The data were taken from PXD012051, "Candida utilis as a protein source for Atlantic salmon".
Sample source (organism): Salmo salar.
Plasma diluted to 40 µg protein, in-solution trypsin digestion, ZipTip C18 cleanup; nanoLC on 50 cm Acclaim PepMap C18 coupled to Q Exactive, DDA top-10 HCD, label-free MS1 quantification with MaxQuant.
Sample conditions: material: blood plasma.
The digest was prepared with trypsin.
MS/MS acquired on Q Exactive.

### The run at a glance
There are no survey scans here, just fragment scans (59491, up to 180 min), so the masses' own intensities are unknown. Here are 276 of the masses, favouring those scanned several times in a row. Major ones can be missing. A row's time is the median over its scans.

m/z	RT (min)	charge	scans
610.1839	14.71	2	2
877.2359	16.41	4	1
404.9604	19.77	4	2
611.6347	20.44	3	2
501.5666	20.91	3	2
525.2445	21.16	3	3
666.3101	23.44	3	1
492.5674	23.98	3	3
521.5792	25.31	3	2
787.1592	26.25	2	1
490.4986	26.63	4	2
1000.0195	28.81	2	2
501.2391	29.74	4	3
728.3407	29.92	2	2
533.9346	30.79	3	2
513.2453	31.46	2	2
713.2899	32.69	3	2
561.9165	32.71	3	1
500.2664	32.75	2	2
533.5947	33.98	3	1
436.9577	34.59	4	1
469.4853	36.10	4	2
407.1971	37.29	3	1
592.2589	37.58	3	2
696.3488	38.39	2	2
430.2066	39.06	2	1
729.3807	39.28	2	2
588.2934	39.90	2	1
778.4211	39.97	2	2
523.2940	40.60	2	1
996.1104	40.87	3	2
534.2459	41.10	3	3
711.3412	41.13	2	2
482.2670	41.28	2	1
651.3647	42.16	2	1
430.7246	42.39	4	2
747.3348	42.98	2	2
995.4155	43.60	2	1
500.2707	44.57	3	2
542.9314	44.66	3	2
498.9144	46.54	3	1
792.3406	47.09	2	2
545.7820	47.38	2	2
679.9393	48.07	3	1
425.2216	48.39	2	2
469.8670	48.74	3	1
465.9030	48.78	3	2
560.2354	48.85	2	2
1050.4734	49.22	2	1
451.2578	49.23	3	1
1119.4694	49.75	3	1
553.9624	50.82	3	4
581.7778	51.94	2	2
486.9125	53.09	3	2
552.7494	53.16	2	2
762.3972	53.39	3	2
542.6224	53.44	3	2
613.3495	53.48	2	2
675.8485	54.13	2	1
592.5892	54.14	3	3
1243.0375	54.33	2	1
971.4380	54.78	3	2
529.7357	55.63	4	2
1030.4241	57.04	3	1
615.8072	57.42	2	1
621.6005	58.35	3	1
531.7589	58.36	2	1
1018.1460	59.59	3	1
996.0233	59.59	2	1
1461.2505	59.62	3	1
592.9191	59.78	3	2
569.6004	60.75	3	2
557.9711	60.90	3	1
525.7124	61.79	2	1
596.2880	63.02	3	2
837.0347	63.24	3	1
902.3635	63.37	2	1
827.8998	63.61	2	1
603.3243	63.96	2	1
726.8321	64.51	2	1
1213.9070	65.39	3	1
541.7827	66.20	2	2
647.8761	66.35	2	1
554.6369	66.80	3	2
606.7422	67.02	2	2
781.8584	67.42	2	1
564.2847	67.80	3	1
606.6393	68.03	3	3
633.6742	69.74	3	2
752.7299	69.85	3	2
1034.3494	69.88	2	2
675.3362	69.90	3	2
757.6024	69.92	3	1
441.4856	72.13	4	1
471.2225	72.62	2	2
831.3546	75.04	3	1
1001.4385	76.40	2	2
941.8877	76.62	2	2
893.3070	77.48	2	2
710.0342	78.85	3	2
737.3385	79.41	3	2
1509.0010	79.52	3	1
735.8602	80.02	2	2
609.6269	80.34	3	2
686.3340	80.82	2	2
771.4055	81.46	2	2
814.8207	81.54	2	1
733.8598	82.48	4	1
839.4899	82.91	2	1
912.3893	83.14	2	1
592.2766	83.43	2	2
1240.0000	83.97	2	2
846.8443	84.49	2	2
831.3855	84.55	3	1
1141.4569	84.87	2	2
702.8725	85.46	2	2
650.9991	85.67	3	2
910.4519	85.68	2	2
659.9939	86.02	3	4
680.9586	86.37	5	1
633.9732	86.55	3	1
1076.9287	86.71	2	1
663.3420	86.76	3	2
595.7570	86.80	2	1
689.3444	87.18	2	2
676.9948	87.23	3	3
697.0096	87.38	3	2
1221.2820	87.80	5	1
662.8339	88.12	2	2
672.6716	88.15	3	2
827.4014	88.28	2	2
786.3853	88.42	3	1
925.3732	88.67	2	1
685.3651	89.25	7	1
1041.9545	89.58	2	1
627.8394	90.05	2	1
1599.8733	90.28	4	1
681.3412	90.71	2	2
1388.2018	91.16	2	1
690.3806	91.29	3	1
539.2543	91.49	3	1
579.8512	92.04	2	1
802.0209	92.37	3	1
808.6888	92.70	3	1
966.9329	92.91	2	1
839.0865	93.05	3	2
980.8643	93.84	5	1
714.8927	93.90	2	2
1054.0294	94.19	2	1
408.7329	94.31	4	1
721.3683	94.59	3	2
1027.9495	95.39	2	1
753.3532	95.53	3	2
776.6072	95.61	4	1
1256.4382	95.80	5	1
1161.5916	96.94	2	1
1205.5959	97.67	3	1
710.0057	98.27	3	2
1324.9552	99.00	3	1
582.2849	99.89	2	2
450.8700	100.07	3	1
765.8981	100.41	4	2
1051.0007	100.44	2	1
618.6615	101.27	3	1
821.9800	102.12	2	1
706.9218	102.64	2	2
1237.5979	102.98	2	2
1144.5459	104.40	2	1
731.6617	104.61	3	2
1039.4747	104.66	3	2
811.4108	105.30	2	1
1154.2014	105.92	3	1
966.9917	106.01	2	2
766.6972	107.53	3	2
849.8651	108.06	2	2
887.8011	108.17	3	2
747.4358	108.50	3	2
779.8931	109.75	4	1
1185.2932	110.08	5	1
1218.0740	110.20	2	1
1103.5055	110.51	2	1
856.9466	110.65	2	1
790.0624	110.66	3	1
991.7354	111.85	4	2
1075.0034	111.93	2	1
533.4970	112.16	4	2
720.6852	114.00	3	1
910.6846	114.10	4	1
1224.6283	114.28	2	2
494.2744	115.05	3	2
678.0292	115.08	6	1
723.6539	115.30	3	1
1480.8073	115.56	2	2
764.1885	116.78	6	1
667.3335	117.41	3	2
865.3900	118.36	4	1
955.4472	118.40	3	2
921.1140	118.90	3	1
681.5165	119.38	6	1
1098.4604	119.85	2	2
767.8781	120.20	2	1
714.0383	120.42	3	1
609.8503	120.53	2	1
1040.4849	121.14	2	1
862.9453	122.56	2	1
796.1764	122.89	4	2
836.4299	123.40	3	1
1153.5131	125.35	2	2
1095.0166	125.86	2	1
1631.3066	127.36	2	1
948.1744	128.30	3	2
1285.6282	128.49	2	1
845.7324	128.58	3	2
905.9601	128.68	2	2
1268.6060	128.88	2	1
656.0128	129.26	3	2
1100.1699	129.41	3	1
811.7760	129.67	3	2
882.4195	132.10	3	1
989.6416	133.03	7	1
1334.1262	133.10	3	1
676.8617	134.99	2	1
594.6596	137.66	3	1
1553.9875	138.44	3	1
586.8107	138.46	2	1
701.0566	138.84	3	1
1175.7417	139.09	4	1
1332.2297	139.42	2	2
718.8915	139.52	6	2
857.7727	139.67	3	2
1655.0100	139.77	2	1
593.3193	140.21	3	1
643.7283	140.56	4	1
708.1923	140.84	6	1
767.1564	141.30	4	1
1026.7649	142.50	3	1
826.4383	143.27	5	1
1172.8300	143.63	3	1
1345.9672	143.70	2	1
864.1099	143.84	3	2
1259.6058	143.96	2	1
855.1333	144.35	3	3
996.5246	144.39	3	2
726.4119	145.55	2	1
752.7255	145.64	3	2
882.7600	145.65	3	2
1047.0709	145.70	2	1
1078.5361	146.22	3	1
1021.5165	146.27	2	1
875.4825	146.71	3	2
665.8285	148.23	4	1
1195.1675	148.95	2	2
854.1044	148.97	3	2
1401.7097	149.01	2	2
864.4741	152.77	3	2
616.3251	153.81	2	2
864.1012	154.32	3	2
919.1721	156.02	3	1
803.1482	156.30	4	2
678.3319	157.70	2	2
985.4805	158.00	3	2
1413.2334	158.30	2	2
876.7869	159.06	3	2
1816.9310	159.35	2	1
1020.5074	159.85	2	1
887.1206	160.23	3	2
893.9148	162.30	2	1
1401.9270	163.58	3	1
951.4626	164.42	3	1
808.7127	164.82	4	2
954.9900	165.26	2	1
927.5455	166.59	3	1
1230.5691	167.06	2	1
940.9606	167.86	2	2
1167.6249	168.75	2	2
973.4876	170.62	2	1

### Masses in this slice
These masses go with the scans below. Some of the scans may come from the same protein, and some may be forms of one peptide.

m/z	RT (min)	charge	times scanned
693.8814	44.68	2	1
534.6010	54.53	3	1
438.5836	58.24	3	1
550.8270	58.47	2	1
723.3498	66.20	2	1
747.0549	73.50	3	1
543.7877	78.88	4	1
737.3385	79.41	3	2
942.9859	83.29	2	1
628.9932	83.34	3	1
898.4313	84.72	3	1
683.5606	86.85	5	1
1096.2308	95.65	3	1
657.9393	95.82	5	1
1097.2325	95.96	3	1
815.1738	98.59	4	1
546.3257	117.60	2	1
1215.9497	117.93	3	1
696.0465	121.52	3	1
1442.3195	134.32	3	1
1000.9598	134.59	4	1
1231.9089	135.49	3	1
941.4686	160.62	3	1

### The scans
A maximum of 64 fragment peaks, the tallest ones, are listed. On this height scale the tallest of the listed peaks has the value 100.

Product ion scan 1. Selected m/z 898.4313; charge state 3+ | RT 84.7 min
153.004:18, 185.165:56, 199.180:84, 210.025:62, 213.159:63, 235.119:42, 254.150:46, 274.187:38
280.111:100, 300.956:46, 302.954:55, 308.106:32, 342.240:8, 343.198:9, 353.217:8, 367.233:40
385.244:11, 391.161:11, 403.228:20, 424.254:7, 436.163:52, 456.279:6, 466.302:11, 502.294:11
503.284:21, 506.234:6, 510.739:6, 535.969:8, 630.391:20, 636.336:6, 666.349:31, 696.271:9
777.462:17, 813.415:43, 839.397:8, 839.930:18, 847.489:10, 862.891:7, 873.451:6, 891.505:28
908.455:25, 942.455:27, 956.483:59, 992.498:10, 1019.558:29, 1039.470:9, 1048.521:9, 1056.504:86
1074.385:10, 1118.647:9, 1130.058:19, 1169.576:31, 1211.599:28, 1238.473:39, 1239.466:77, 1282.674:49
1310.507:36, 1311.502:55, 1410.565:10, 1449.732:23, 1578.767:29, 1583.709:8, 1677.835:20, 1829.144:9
Annotation:
ion	m/z
y2	274.187
a2	280.111
b2	308.106
y3	403.228
b3	436.163
int. KVEV	456.279
y4	502.294
y5	630.391
y6	777.462
y7	891.505
y16++	956.483
y8	1019.558
y12	1449.732
y13	1578.767
y14	1677.835
Candidates: {"C(cam)FQFQAPHVESDEVQNFKVEVR": "confident, 99%"}

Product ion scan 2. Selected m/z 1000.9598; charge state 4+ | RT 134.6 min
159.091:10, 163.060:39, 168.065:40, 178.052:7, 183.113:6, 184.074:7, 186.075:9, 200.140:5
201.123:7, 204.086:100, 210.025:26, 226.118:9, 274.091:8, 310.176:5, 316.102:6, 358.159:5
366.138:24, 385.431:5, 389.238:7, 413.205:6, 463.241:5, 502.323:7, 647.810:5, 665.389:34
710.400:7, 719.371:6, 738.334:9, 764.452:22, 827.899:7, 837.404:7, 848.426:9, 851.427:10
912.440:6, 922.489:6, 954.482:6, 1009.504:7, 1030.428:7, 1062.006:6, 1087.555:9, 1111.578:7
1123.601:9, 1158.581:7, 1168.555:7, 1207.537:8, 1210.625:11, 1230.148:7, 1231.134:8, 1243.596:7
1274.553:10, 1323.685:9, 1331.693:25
Annotation:
ion	m/z
HexNAc-2H2O	168.065
int. IS-H2O	183.113
HexNAc-H2O	186.075
a2	200.140
int. IS	201.123
HexNAc	204.086
b3-NH3	310.176
HexHexNAc	366.138
y3	389.238
y4	502.323
y5	665.389
b6	710.400
y6	764.452
b15++	848.426
y9	1123.601
y10	1210.625
Y0++	1230.148
Y1++	1331.693
Candidates: {"INVVHFN(HexNAc2Hex7)NTPISDMLVYLLEK picked at isotope +1": "probable, 90%"}

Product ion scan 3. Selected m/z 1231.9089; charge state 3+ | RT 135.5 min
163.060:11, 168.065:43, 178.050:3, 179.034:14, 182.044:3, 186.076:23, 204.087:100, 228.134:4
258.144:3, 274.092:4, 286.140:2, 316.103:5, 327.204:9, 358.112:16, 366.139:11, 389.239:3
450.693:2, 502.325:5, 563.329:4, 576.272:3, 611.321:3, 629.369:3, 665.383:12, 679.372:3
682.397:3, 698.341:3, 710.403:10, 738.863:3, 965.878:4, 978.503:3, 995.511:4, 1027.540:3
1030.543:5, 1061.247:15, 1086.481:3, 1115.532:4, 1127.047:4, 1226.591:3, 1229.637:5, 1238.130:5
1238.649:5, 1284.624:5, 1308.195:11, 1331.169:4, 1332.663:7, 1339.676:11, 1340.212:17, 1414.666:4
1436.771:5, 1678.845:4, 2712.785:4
Annotation:
ion	m/z
HexNAc-2H2O	168.065
HexNAc-H2O	186.076
HexNAc	204.087
b2	228.134
y2-H2O	258.144
b3	327.204
HexHexNAc	366.139
y3	389.239
y4	502.325
b5	563.329
y5	665.383
b6	710.403
b17-H2O++	978.503
Y0++	1238.130
Y1++	1339.676
y12	1436.771
Candidates: {"INVVHFN(HexNAc2Hex5)NTPISDM(ox)LVYLLEK picked at isotope +2": "probable, 90%"}

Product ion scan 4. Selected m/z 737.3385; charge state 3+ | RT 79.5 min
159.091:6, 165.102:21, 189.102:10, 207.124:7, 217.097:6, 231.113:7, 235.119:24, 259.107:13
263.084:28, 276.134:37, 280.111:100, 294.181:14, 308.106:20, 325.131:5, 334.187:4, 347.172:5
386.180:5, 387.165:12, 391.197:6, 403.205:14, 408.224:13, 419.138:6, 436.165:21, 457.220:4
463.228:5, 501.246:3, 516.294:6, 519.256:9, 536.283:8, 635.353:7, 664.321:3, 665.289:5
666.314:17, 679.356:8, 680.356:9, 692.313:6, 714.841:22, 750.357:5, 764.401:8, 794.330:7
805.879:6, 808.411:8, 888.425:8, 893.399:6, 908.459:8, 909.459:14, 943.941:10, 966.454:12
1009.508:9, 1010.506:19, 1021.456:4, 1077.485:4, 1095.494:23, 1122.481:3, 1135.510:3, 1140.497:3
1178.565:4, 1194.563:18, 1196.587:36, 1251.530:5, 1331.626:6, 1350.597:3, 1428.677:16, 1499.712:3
Compared with scan 1, the neutral mass is about 483.28 Da lighter. Recurring here: that scan's b2 and b3. Moved by the same mass: that scan's y6 to 294.181 (y2 here), y7 to 408.224 (y3 here), y8 to 536.283 (y4 here), y12 to 966.454 (y8 here), y13 to 1095.494 (y9 here).
Annotation:
ion	m/z
int. PH-CO	207.124
int. PH	235.119
a2	280.111
y2	294.181
b2	308.106
int. PHV	334.187
int. FQA	347.172
y3-NH3	391.197
y3	408.224
b3-NH3	419.138
b3	436.165
int. PHVE	463.228
y4-NH3	519.256
y4	536.283
y5	635.353
int. PHVESD	665.289
y11++	666.314
y12++	714.841
y13++	750.357
y6	764.401
y14-NH3++	805.879
y8	966.454
y9-H2O	1077.485
y9	1095.494
y10	1194.563
y11	1331.626
y12	1428.677
y13	1499.712
Candidates: {"C(cam)FQFQAPHVESDEVQNFK": "confident, 99%"}
Apparently also in the isolation window: FQWTTQYIGGNR, 2+, precursor 735.86. Ions: b2 276.134, y4 403.205, y6 679.356, y8 908.459, y9 1009.508

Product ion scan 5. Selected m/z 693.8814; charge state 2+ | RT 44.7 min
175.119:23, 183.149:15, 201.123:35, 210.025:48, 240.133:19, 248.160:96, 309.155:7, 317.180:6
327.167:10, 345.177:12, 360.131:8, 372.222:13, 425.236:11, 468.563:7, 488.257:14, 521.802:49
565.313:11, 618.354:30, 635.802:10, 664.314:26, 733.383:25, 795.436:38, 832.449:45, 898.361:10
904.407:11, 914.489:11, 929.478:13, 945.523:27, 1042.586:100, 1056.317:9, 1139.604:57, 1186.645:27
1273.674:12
Annotation:
ion	m/z
b2	201.123
b3-H2O	240.133
y2	248.160
a4	317.180
b4-H2O	327.167
b4	345.177
int. PLVD	425.236
y9++	521.802
y10++	565.313
y5	618.354
y6	733.383
y7	832.449
y9	1042.586
b11	1139.604
y11	1186.645
y12	1273.674
Candidates: {"LSGSPLVDRVDTK": "confident, 99%"}

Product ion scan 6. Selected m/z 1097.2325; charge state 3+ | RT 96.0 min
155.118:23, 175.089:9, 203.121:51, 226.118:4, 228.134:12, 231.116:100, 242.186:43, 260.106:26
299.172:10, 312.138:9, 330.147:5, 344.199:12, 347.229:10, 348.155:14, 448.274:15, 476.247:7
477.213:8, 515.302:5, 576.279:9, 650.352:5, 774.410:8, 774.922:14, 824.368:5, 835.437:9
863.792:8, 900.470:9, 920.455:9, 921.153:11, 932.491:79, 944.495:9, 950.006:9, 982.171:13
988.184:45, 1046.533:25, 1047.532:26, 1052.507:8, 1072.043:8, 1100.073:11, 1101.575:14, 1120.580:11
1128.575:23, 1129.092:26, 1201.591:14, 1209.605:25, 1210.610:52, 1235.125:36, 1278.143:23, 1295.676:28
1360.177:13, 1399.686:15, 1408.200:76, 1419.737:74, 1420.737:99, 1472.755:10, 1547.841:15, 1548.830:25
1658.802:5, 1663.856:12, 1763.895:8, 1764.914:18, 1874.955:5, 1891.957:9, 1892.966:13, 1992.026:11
Annotation:
ion	m/z
a2	203.121
b4-NH3++	228.134
b2	231.116
int. PMT-H2O	312.138
int. PMT	330.147
b3	344.199
int. PYS	348.155
y25+++	982.171
b9	1047.532
b19++	1120.580
y21++	1235.125
b11	1295.676
y23++	1360.177
y24-H2O++	1399.686
y25++	1472.755
Candidates: {"VMIKPYSPMTFVQTDKPIYNP(ox)GQTVNFR picked at isotope +2": "unlikely, 20%", "VMIKPYSPM(ox)TFVQTDKPIYNPGQTVNFR picked at isotope +2": "unlikely, 10%", "VMIKPYSPMTFVQTDKP(ox)IYNPGQTVNFR picked at isotope +2": "unlikely, 5%"}

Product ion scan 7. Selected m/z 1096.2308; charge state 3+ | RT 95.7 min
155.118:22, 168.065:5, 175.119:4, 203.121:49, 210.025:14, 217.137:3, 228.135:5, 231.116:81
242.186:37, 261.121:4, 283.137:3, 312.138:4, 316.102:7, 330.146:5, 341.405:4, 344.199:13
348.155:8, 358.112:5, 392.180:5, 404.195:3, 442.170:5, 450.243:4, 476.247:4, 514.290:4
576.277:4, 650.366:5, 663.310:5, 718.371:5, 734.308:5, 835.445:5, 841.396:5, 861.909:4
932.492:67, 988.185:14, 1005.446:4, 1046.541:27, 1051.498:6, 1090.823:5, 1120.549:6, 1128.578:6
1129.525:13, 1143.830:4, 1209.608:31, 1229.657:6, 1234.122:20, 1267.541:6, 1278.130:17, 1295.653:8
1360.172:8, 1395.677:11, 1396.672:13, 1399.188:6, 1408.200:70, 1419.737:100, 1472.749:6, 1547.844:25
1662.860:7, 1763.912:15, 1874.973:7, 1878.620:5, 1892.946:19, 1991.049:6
Annotation:
ion	m/z
y1	175.119
a2	203.121
b4-NH3++	228.135
b2	231.116
int. IK	242.186
int. PY	261.121
int. PMT-H2O	312.138
int. PMT	330.146
b3	344.199
int. PYS	348.155
y3	450.243
int. KPYS	476.247
y5	650.366
y7	835.445
b15-NH3++	861.909
y8	932.492
y9	1046.541
y10	1209.608
y22++	1278.130
b11	1295.653
y24-H2O++	1399.188
y24++	1408.200
y12	1419.737
y13	1547.844
y14	1662.860
y15	1763.912
y16	1892.946
Candidates: {"VMIKPYSPMTFVQ(deam)TDKPIYNPGQTVQFR": "likely, 70%", "VMIKPYSPMTFVQTDKPIYNPGQTVQFR picked at isotope +1": "unlikely, 25%"}

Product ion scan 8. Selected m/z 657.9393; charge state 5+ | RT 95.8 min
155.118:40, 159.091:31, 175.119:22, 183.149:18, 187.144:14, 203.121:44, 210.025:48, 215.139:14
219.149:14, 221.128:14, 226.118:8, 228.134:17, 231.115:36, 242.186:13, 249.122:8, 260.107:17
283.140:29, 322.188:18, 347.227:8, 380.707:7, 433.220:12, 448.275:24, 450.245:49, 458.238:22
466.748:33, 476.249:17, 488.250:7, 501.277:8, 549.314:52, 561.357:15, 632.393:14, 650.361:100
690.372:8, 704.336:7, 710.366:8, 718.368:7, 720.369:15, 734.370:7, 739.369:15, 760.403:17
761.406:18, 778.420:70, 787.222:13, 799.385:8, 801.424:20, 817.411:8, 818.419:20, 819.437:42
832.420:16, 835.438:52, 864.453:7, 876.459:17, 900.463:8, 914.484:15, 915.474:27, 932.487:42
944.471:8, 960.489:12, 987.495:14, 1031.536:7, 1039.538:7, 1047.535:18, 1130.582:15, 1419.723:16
Annotation:
ion	m/z
y1	175.119
a2	203.121
int. TF-CO	221.128
b4-NH3++	228.134
b2	231.115
int. IK	242.186
int. TF	249.122
int. PGQ	283.140
y2	322.188
y6-H2O++	380.707
y3-NH3	433.220
y3	450.245
y8-NH3++	458.238
y8++	466.748
int. KPYS	476.249
int. PIYN	488.250
y4	549.314
y5	650.361
int. PMTFVQ	704.336
y12++	710.366
y6-H2O	760.403
y6	778.420
b7-H2O	801.424
y7-NH3	818.419
b7	819.437
y7	835.438
y8-H2O	914.484
y8-NH3	915.474
y8	932.487
y17-NH3++	987.495
b9	1047.535
b10-H2O	1130.582
y12	1419.723
Candidates: {"VMIKPYSPMTFVQTDKPIYNPGQTVQFR": "probable, 90%"}

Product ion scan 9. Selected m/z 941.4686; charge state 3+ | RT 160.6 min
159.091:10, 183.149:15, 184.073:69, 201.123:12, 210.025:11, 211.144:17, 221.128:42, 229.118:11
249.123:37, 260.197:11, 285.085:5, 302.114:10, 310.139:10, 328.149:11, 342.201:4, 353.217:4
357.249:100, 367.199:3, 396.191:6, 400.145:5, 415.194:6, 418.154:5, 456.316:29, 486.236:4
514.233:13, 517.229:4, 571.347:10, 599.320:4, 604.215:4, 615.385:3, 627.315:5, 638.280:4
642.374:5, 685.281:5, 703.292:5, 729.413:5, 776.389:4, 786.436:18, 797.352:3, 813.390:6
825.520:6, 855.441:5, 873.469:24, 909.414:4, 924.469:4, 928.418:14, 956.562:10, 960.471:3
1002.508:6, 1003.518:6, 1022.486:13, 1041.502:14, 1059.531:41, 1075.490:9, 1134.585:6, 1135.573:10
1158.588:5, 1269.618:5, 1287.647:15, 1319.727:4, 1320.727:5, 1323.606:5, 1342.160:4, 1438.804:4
Annotation:
ion	m/z
imm(W)	159.091
int. PL-CO	183.149
int. DL-CO	201.123
int. PL	211.144
a2	221.128
int. DL	229.118
b2	249.123
y2	260.197
int. WD	302.114
int. PET-H2O	310.139
int. PET	328.149
int. LVE	342.201
y3	357.249
b3	396.191
int. IWD	415.194
y4	456.316
y5	571.347
int. PETWI	627.315
y6	642.374
y7	729.413
y8	786.436
int. PETWIW	813.390
y9	873.469
b7	909.414
y10	1002.508
y10 13C	1003.518
b8	1022.486
y11	1059.531
y12	1158.588
y13-H2O	1269.618
y13	1287.647
b10	1323.606
Candidates: {"TFFPETWIWDLVEVGESGSADVPLK": "confident, 99%"}

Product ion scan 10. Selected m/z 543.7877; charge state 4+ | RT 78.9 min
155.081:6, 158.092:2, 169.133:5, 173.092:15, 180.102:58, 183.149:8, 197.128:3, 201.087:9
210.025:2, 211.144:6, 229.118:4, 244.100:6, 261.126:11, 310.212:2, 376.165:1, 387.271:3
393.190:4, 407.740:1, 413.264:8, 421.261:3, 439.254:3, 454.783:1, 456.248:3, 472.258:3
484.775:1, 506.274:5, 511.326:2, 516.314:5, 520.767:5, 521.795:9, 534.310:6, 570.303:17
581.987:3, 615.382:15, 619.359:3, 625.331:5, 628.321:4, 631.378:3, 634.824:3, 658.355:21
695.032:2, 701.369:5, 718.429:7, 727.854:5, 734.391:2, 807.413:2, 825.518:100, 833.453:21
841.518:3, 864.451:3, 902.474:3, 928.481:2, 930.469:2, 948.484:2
Annotation:
ion	m/z
y1-NH3	158.092
a2	173.092
b2	201.087
y3-NH3	376.165
y3	393.190
y4	506.274
y14+++	581.987
y5	619.359
y6	718.429
b12++	727.854
y13-NH3++	807.413
y7	833.453
y15-NH3++	928.481
y8-H2O	930.469
y8	948.484
Candidates: {"AEVELC(cam)RPLRN(deam)DVLISMR": "likely, 80%", "AEVELC(cam)RPLR(cit)NDVLISMR": "unlikely, 10%"}

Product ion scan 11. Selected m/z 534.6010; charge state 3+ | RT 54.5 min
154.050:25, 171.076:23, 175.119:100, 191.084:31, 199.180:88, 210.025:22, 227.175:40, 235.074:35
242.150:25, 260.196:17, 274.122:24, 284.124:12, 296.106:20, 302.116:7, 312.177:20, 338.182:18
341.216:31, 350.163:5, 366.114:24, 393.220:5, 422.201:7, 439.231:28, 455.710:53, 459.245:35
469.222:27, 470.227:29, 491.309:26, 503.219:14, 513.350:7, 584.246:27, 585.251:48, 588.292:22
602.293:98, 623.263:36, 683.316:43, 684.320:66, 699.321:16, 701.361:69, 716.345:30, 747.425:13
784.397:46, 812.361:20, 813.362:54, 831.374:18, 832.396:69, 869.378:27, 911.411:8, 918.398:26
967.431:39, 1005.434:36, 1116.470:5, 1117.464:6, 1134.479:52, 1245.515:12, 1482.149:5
Annotation:
ion	m/z
y1	175.119
a2	199.180
b2	227.175
y2	312.177
y5-NH3++	350.163
y3	459.245
y8++	503.219
y4	588.292
y10-NH3++	623.263
y5-NH3	699.321
y5	716.345
y6-H2O	813.362
y6	831.374
y7	918.398
y8	1005.434
y9-H2O	1116.470
y9-H2O 13C	1117.464
y9	1134.479
y10-NH3	1245.515
Candidates: {"ILLQESSDQEFHR": "confident, 99%"}
Apparently also in the isolation window: VGPEVDMYR, 2+, precursor 533.25. Ions: y2 338.182, y3 469.222, y4 584.246, y5 683.316, y6 812.361

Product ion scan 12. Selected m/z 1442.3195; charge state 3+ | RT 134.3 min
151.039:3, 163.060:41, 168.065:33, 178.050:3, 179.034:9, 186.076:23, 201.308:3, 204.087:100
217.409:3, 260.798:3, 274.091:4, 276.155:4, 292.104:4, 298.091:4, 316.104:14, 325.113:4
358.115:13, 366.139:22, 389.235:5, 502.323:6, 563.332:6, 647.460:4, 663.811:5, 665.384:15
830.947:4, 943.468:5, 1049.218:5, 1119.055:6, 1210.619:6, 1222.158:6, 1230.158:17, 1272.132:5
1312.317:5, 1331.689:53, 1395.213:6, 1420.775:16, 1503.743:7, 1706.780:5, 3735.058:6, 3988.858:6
Annotation:
ion	m/z
HexNAc-2H2O	168.065
HexNAc-H2O	186.076
HexNAc	204.087
y2	276.155
HexHexNAc	366.139
y3	389.235
y4	502.323
b5	563.332
y5	665.384
Y0++	1230.158
Y1++	1331.689
y12	1420.775
Candidates: {"INVVHFNNTPISDMLVYLLEK with an N-glycan of about 1865 Da, composition not settled, taking the precursor as the M+1 isotope peak": "probable, 90%"}

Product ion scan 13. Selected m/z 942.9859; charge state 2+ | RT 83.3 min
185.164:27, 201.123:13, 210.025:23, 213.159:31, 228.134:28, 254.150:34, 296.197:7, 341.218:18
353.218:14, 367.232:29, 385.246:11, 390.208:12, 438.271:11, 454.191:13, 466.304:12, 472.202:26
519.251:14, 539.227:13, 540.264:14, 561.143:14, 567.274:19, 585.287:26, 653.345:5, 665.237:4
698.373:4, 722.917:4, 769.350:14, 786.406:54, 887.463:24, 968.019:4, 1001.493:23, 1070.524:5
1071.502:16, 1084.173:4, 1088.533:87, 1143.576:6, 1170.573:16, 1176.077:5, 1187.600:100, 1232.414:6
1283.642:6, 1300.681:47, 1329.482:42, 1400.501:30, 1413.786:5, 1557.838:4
Annotation:
ion	m/z
int. IV-CO	185.164
int. IV	213.159
int. IN	228.134
int. INL	341.218
y3	390.208
b4-H2O	454.191
b4	472.202
y4	519.251
b5-H2O	567.274
b5	585.287
b6	698.373
y7	786.406
y8	887.463
y9	1001.493
y10-H2O	1070.524
y10-NH3	1071.502
y10	1088.533
y11-NH3	1170.573
y11	1187.600
y12-NH3	1283.642
y12	1300.681
Candidates: {"EDINLIVSNTPAVENTR": "confident, 99%"}

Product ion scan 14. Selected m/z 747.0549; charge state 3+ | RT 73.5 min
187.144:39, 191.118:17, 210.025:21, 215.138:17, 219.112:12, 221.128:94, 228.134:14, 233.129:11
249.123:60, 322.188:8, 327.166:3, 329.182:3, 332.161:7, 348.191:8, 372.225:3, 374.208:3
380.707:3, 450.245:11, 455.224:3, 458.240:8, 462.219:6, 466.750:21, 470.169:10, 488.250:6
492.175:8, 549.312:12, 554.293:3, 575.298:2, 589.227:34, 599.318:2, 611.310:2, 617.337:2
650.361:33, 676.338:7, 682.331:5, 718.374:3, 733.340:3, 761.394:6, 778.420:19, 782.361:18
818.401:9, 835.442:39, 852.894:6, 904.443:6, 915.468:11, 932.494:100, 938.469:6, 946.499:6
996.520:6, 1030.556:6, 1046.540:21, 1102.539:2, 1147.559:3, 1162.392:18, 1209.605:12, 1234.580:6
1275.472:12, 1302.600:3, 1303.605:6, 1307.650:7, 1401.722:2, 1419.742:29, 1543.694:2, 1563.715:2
Relative to scan 8, this peptide measures about 1046.52 Da lighter. Recurring here: scan 8's y3, y4, y5, y6, y7, y8, y8++ and y12.
Annotation:
ion	m/z
a2	221.128
int. VQ	228.134
b2	249.123
y2	322.188
int. VQT	329.182
b3	348.191
int. PIY	374.208
y6-H2O++	380.707
y3	450.245
b4-H2O	458.240
y8++	466.750
int. PIYN	488.250
y4	549.312
int. PGQTVQ	611.310
y5	650.361
y6-NH3	761.394
y6	778.420
y7	835.442
y8-NH3	915.468
y8	932.494
b9	1030.556
y9	1046.540
y10	1209.605
b11	1307.650
y12-H2O	1401.722
y12	1419.742
Candidates: {"TFVQTDKPIYNPGQTVQFR": "confident, 99%"}

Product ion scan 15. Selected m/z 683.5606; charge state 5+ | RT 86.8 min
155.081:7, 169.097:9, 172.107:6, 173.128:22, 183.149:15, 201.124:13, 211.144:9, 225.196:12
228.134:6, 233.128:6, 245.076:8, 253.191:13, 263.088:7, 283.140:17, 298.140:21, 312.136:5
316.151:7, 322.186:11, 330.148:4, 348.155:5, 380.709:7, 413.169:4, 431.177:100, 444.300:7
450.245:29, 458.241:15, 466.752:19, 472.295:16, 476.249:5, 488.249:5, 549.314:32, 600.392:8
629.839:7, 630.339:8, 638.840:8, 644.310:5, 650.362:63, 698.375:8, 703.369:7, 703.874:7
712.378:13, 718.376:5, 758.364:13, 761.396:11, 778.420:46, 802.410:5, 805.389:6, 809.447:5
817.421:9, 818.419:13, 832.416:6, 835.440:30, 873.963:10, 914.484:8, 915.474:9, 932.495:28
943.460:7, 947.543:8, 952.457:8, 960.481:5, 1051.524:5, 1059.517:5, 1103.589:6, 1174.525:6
Relative to scan 8, the neutral mass is about 128.11 Da heavier. The peaks in common include scan 8's y2, y3, y4, y5, y6, y7, y8 and y8++. Moved by the same mass: scan 8's b7 to 947.543 (b8 here).
Annotation:
ion	m/z
int. PG	155.081
int. TV-CO	173.128
int. TV	201.124
b2-NH3	211.144
int. VQ	228.134
int. PGQ	283.140
int. PMT-H2O	312.136
y2	322.186
int. PMT	330.148
int. PYS	348.155
y6-H2O++	380.709
a4	444.300
y3	450.245
y8-NH3++	458.241
y8++	466.752
b4	472.295
int. KPYS	476.249
int. PIYN	488.249
y4	549.314
b5	600.392
b11-H2O++	629.839
b11-H2O++ 13C	630.339
b11++	638.840
y5	650.362
b12-H2O++	703.369
b12-H2O++ 13C	703.874
b12++	712.378
y6-NH3	761.396
y6	778.420
y7-NH3	818.419
y7	835.440
y8-H2O	914.484
y8-NH3	915.474
y8	932.495
b8	947.543
Candidates: {"KVMIKPYSPMTFVQTDKPIYNPGQTVQFR": "probable, 90%"}

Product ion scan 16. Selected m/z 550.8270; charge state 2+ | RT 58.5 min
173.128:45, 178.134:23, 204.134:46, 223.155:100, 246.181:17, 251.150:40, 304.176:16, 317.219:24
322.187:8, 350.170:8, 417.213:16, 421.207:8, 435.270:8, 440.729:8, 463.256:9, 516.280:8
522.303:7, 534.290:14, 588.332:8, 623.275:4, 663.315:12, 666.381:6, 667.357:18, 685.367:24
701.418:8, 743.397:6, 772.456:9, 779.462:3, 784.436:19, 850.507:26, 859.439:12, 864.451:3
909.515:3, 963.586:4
Annotation:
ion	m/z
y2	204.134
a2	223.155
b2	251.150
b3-H2O	304.176
y3	317.219
b3	322.187
int. SYV	350.170
b4	435.270
int. LSYV	463.256
b5	522.303
y6	666.381
b6-H2O	667.357
b6	685.367
y7	779.462
b7	784.436
y8	850.507
y9	963.586
Candidates: {"HIALSYVIGK": "confident, 99%"}
Apparently also in the isolation window: TVKDIADHAILNDVK, 3+, precursor 551.31. Ions: y2 246.181, y5 588.332, y6 701.418, b7 743.397, y7 772.456, y8 909.515

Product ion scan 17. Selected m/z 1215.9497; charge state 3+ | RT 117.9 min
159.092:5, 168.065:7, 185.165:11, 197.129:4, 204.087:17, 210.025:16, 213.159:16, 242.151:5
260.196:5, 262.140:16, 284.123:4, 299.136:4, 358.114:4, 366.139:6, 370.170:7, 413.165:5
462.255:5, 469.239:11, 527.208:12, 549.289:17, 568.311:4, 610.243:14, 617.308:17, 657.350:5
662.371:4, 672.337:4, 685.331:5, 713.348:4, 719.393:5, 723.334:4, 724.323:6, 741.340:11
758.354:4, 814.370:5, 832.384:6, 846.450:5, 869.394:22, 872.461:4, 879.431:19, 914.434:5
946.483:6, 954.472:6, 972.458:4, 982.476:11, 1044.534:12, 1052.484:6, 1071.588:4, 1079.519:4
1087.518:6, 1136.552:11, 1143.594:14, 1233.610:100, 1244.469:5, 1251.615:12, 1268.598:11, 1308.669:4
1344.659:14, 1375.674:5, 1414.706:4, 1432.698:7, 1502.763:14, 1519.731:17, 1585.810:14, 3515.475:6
Annotation:
ion	m/z
a2	185.165
int. VP	197.129
b2	213.159
int. LQ	242.151
y2	262.140
int. PGE	284.123
int. PSN	299.136
int. PSNA	370.170
int. PGEE	413.165
y4	462.255
int. PSNAV	469.239
int. PGEEN	527.208
y5	549.289
y12++	617.308
b6-H2O	657.350
y6	662.371
y13-H2O++	672.337
y7	719.393
y8	879.431
b10	1044.534
y11	1136.552
b11	1143.594
y12	1233.610
y13-NH3	1344.659
y14-H2O	1414.706
y14	1432.698
y15	1519.731
Candidates: {"VLVEFSPSNAVPGEENTLQLSAQPGSLC(cam)GLSTVDK picked at isotope +2": "possible, 55%", "VLVEFSPSNAVPGEEN(deam)TLQLSAQPGSLC(cam)GLSTVDK picked at isotope +1": "unlikely, 30%", "VLVEFSPSNAVPGEENTLQ(deam)LSAQPGSLC(cam)GLSTVDK picked at isotope +1": "unlikely, 5%"}

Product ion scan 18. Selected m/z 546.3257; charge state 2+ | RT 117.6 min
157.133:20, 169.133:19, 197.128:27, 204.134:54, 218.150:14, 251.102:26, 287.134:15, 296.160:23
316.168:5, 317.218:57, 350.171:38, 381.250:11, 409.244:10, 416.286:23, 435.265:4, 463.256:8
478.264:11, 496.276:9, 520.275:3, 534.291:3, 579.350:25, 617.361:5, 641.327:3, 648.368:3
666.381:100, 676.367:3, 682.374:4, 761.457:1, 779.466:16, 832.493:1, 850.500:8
Annotation:
ion	m/z
y2	204.134
int. SY	251.102
b3-NH3	296.160
y3	317.218
int. SYV	350.171
b4-NH3	409.244
y4	416.286
int. LSYV	463.256
b5-NH3	496.276
y5	579.350
y6-H2O	648.368
y6	666.381
b6	676.367
y7-H2O	761.457
y7	779.466
y8-H2O	832.493
y8	850.500
Candidates: {"QIALSYVIGK": "confident, 99%"}

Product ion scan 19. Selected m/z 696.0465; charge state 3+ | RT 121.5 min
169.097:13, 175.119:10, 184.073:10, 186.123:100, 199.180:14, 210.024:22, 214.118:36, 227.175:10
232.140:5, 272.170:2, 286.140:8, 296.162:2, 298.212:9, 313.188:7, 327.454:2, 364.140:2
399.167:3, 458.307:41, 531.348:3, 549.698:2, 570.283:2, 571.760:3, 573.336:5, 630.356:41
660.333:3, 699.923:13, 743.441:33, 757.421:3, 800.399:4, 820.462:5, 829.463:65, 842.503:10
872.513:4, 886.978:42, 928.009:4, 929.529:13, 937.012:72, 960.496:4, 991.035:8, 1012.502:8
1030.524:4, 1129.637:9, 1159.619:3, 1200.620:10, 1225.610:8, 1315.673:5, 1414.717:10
Annotation:
ion	m/z
y1	175.119
a2	186.123
int. IL-CO	199.180
b2	214.118
int. IL	227.175
y2	232.140
int. LGD	286.140
b3-NH3	296.162
b3	313.188
y4	458.307
b11-NH3++	570.283
y5	573.336
y6	630.356
y13++	699.923
y7	743.441
y16-H2O++	820.462
y16++	829.463
y8	842.503
y17++	886.978
b12-H2O	1225.610
Candidates: {"NVVDGSDRISLSVLGDILGR picked at isotope +1": "confident, 99%"}

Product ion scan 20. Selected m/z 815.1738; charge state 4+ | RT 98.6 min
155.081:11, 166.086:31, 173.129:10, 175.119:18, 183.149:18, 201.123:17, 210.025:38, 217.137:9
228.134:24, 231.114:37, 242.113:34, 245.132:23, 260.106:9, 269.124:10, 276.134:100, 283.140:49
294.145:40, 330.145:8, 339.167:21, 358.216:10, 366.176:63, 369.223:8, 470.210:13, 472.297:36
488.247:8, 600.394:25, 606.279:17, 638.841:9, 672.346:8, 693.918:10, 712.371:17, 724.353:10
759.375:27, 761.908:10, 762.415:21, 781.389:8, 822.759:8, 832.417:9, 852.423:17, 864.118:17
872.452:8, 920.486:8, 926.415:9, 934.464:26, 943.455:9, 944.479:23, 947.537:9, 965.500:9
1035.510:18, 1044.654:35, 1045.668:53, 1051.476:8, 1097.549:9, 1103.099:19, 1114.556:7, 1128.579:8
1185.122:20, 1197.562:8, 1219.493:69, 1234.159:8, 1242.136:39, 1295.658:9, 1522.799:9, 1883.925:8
Compared with scan 15, this peptide measures about 156.10 Da lighter. Shared peaks include that scan's b4, b5, b8, b11++ and b12++. Moved by the same mass: that scan's y2 to 166.086 (y1 here), y3 to 294.145 (y2 here).
Annotation:
ion	m/z
y1	166.086
b4-NH3++	228.134
int. NPG	269.124
y2-H2O	276.134
int. PGQ	283.140
y2	294.145
int. PMT	330.145
b4	472.297
int. PIYN	488.247
b5	600.394
b11++	638.841
b12++	712.371
y7-NH3	759.375
b13++	761.908
b8	947.537
y9-H2O	1035.510
b19++	1103.099
b13	1522.799
Candidates: {"KVMIKPYSPMTFVQTDKPIYNPGQTVQF": "probable, 90%"}

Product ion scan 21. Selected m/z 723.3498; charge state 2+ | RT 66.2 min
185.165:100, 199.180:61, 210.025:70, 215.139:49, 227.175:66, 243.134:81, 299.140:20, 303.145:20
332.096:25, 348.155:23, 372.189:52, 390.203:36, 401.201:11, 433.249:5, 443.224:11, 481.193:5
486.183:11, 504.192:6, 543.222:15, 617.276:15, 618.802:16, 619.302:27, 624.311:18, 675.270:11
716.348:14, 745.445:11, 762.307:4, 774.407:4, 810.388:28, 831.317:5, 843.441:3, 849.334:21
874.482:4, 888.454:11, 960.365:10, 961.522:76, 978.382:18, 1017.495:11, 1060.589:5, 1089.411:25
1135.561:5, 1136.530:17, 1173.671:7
Compared with scan 11, this peptide measures about 156.10 Da lighter. Recurring here: that scan's b2. Moved by the same mass: scan 11's y3 to 303.145 (y2 here), y6 to 675.270 (y5 here), y7 to 762.307 (y6 here), y8 to 849.334 (y7 here), y9 to 978.382 (y8 here).
Annotation:
ion	m/z
a2	199.180
b2	227.175
y2	303.145
y4-NH3	543.222
y5	675.270
y6	762.307
y7-H2O	831.317
y7	849.334
y8-H2O	960.365
y8	978.382
y9-NH3	1089.411
Candidates: {"ILLQESSDQEFH": "confident, 99%"}

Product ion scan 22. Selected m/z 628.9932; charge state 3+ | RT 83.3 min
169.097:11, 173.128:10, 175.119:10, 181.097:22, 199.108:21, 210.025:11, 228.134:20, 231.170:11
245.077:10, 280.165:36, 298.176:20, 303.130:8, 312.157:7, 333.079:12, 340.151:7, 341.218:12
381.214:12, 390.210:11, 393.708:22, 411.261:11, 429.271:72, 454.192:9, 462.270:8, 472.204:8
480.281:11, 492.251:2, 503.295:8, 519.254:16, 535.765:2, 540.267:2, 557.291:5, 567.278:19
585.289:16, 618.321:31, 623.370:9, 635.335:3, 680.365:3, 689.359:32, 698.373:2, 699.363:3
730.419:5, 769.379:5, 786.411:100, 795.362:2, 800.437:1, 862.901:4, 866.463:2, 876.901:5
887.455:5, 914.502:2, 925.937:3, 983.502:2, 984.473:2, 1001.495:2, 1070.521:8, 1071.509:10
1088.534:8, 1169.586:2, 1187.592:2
Same neutral mass as scan 13, at another charge and at about the same time. Shared peaks include scan 13's b6, y3, y4, y7, y8, y9, y10 and y11.
Annotation:
ion	m/z
int. PA	169.097
y1	175.119
int. TP-H2O	181.097
int. TP	199.108
int. IN	228.134
b2	245.077
int. SNT	303.130
b3-H2O	340.151
int. INL	341.218
y3	390.210
y7++	393.708
b4-H2O	454.192
b4	472.204
y9-H2O++	492.251
y4	519.254
y10-H2O++	535.765
a5	557.291
b5-H2O	567.278
b5	585.289
y5	618.321
b6-H2O	680.365
y6	689.359
b6	698.373
y7-NH3	769.379
y7	786.411
b8-H2O	866.463
y8	887.455
y9-NH3	984.473
y9	1001.495
y10-H2O	1070.521
y10-NH3	1071.509
y10	1088.534
y11-H2O	1169.586
y11	1187.592
Candidates: {"EDINLIVSNTPAVENTR": "confident, 99%"}

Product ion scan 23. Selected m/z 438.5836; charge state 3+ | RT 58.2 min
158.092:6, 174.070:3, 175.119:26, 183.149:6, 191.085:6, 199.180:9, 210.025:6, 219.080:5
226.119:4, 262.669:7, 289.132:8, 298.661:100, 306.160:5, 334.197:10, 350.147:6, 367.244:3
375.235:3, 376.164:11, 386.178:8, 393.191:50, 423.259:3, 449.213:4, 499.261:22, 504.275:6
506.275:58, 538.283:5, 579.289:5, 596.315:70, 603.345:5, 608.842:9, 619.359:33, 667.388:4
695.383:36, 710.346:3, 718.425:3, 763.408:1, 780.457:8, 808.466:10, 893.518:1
Annotation:
ion	m/z
y1-NH3	158.092
y1	175.119
a2	183.149
int. SM-CO	191.085
int. SM	219.080
y2-NH3	289.132
b5++	298.661
y2	306.160
b3	367.244
y3-NH3	376.164
int. RND	386.178
y3	393.191
int. LRND	499.261
y4	506.275
b5-NH3	579.289
b5	596.315
y10++	608.842
y5	619.359
a6	667.388
b6	695.383
y6	718.425
b7	808.466
Candidates: {"PLRNDVLISMR": "confident, 99%"}

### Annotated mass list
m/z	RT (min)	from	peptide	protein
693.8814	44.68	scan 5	LSGSPLVDRVDTK	a variant or close relative of Alpha-2-macroglobulin isoform X2 (A0ABM3FAW6)
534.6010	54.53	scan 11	ILLQESSDQEFHR	Alpha-2-macroglobulin isoform X2 (A0ABM3FAW6)
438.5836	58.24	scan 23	PLRNDVLISMR	Alpha-2-macroglobulin isoform X2 (A0ABM3FAW6)
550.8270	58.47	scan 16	HIALSYVIGK	a variant or close relative of Alpha-2-macroglobulin isoform X2 (A0ABM3FAW6)
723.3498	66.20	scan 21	ILLQESSDQEFH	Alpha-2-macroglobulin isoform X2 (A0ABM3FAW6)
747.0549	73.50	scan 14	TFVQTDKPIYNPGQTVQFR	Alpha-2-macroglobulin isoform X2 (A0ABM3FAW6)
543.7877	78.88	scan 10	AEVELC(cam)RPLRN(deam)DVLISMR (site uncertain)	Alpha-2-macroglobulin isoform X2 (A0ABM3FAW6)
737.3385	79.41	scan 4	C(cam)FQFQAPHVESDEVQNFK	Alpha-2-macroglobulin isoform X2 (A0ABM3FAW6)
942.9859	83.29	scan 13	EDINLIVSNTPAVENTR	a variant or close relative of Alpha-2-macroglobulin isoform X2 (A0ABM3FAW6)
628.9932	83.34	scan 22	EDINLIVSNTPAVENTR	a variant or close relative of Alpha-2-macroglobulin isoform X2 (A0ABM3FAW6)
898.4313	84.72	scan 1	C(cam)FQFQAPHVESDEVQNFKVEVR	Alpha-2-macroglobulin isoform X2 (A0ABM3FAW6)
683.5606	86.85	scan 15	KVMIKPYSPMTFVQTDKPIYNPGQTVQFR	Alpha-2-macroglobulin isoform X2 (A0ABM3FAW6)
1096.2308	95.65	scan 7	VMIKPYSPMTFVQ(deam)TDKPIYNPGQTVQFR (uncertain)	Alpha-2-macroglobulin isoform X2 (A0ABM3FAW6)
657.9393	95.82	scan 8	VMIKPYSPMTFVQTDKPIYNPGQTVQFR	Alpha-2-macroglobulin isoform X2 (A0ABM3FAW6)
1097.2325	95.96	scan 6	VMIKPYSPMTFVQTDKPIYNP(ox)GQTVNFR picked at isotope +2 (only a guess)	a variant or close relative of Alpha-2-macroglobulin isoform X2 (A0ABM3FAW6), if the peptide is right
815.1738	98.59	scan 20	KVMIKPYSPMTFVQTDKPIYNPGQTVQF	Alpha-2-macroglobulin isoform X2 (A0ABM3FAW6)
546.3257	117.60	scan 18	QIALSYVIGK	Alpha-2-macroglobulin isoform X2 (A0ABM3FAW6)
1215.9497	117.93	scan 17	VLVEFSPSNAVPGEENTLQLSAQPGSLC(cam)GLSTVDK picked at isotope +2 (uncertain)	a variant or close relative of Alpha-2-macroglobulin isoform X2 (A0ABM3FAW6)
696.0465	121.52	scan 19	NVVDGSDRISLSVLGDILGR picked at isotope +1	a variant or close relative of Alpha-2-macroglobulin isoform X2 (A0ABM3FAW6)
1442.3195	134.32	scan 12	INVVHFNNTPISDMLVYLLEK plus an N-glycan near 1865 Da; its composition is open, taking the precursor as the M+1 isotope peak	Alpha-2-macroglobulin isoform X2 (A0ABM3FAW6)
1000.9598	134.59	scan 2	INVVHFN(HexNAc2Hex7)NTPISDMLVYLLEK picked at isotope +1	Alpha-2-macroglobulin isoform X2 (A0ABM3FAW6)
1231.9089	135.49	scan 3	INVVHFN(HexNAc2Hex5)NTPISDM(ox)LVYLLEK picked at isotope +2	Alpha-2-macroglobulin isoform X2 (A0ABM3FAW6)
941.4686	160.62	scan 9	TFFPETWIWDLVEVGESGSADVPLK	a variant or close relative of Alpha-2-macroglobulin isoform X2 (A0ABM3FAW6)

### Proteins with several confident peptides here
- Scans 1, 2, 3, 4, 5, 7, 8, 9, 10, 11, 12, 13, 14, 15, 16, 17, 18, 19, 20, 21, 22 and 23: 18 peptides of Alpha-2-macroglobulin isoform X2 (LOC106612536, A0ABM3FAW6) or of its close relatives. Scan 6 may belong here too.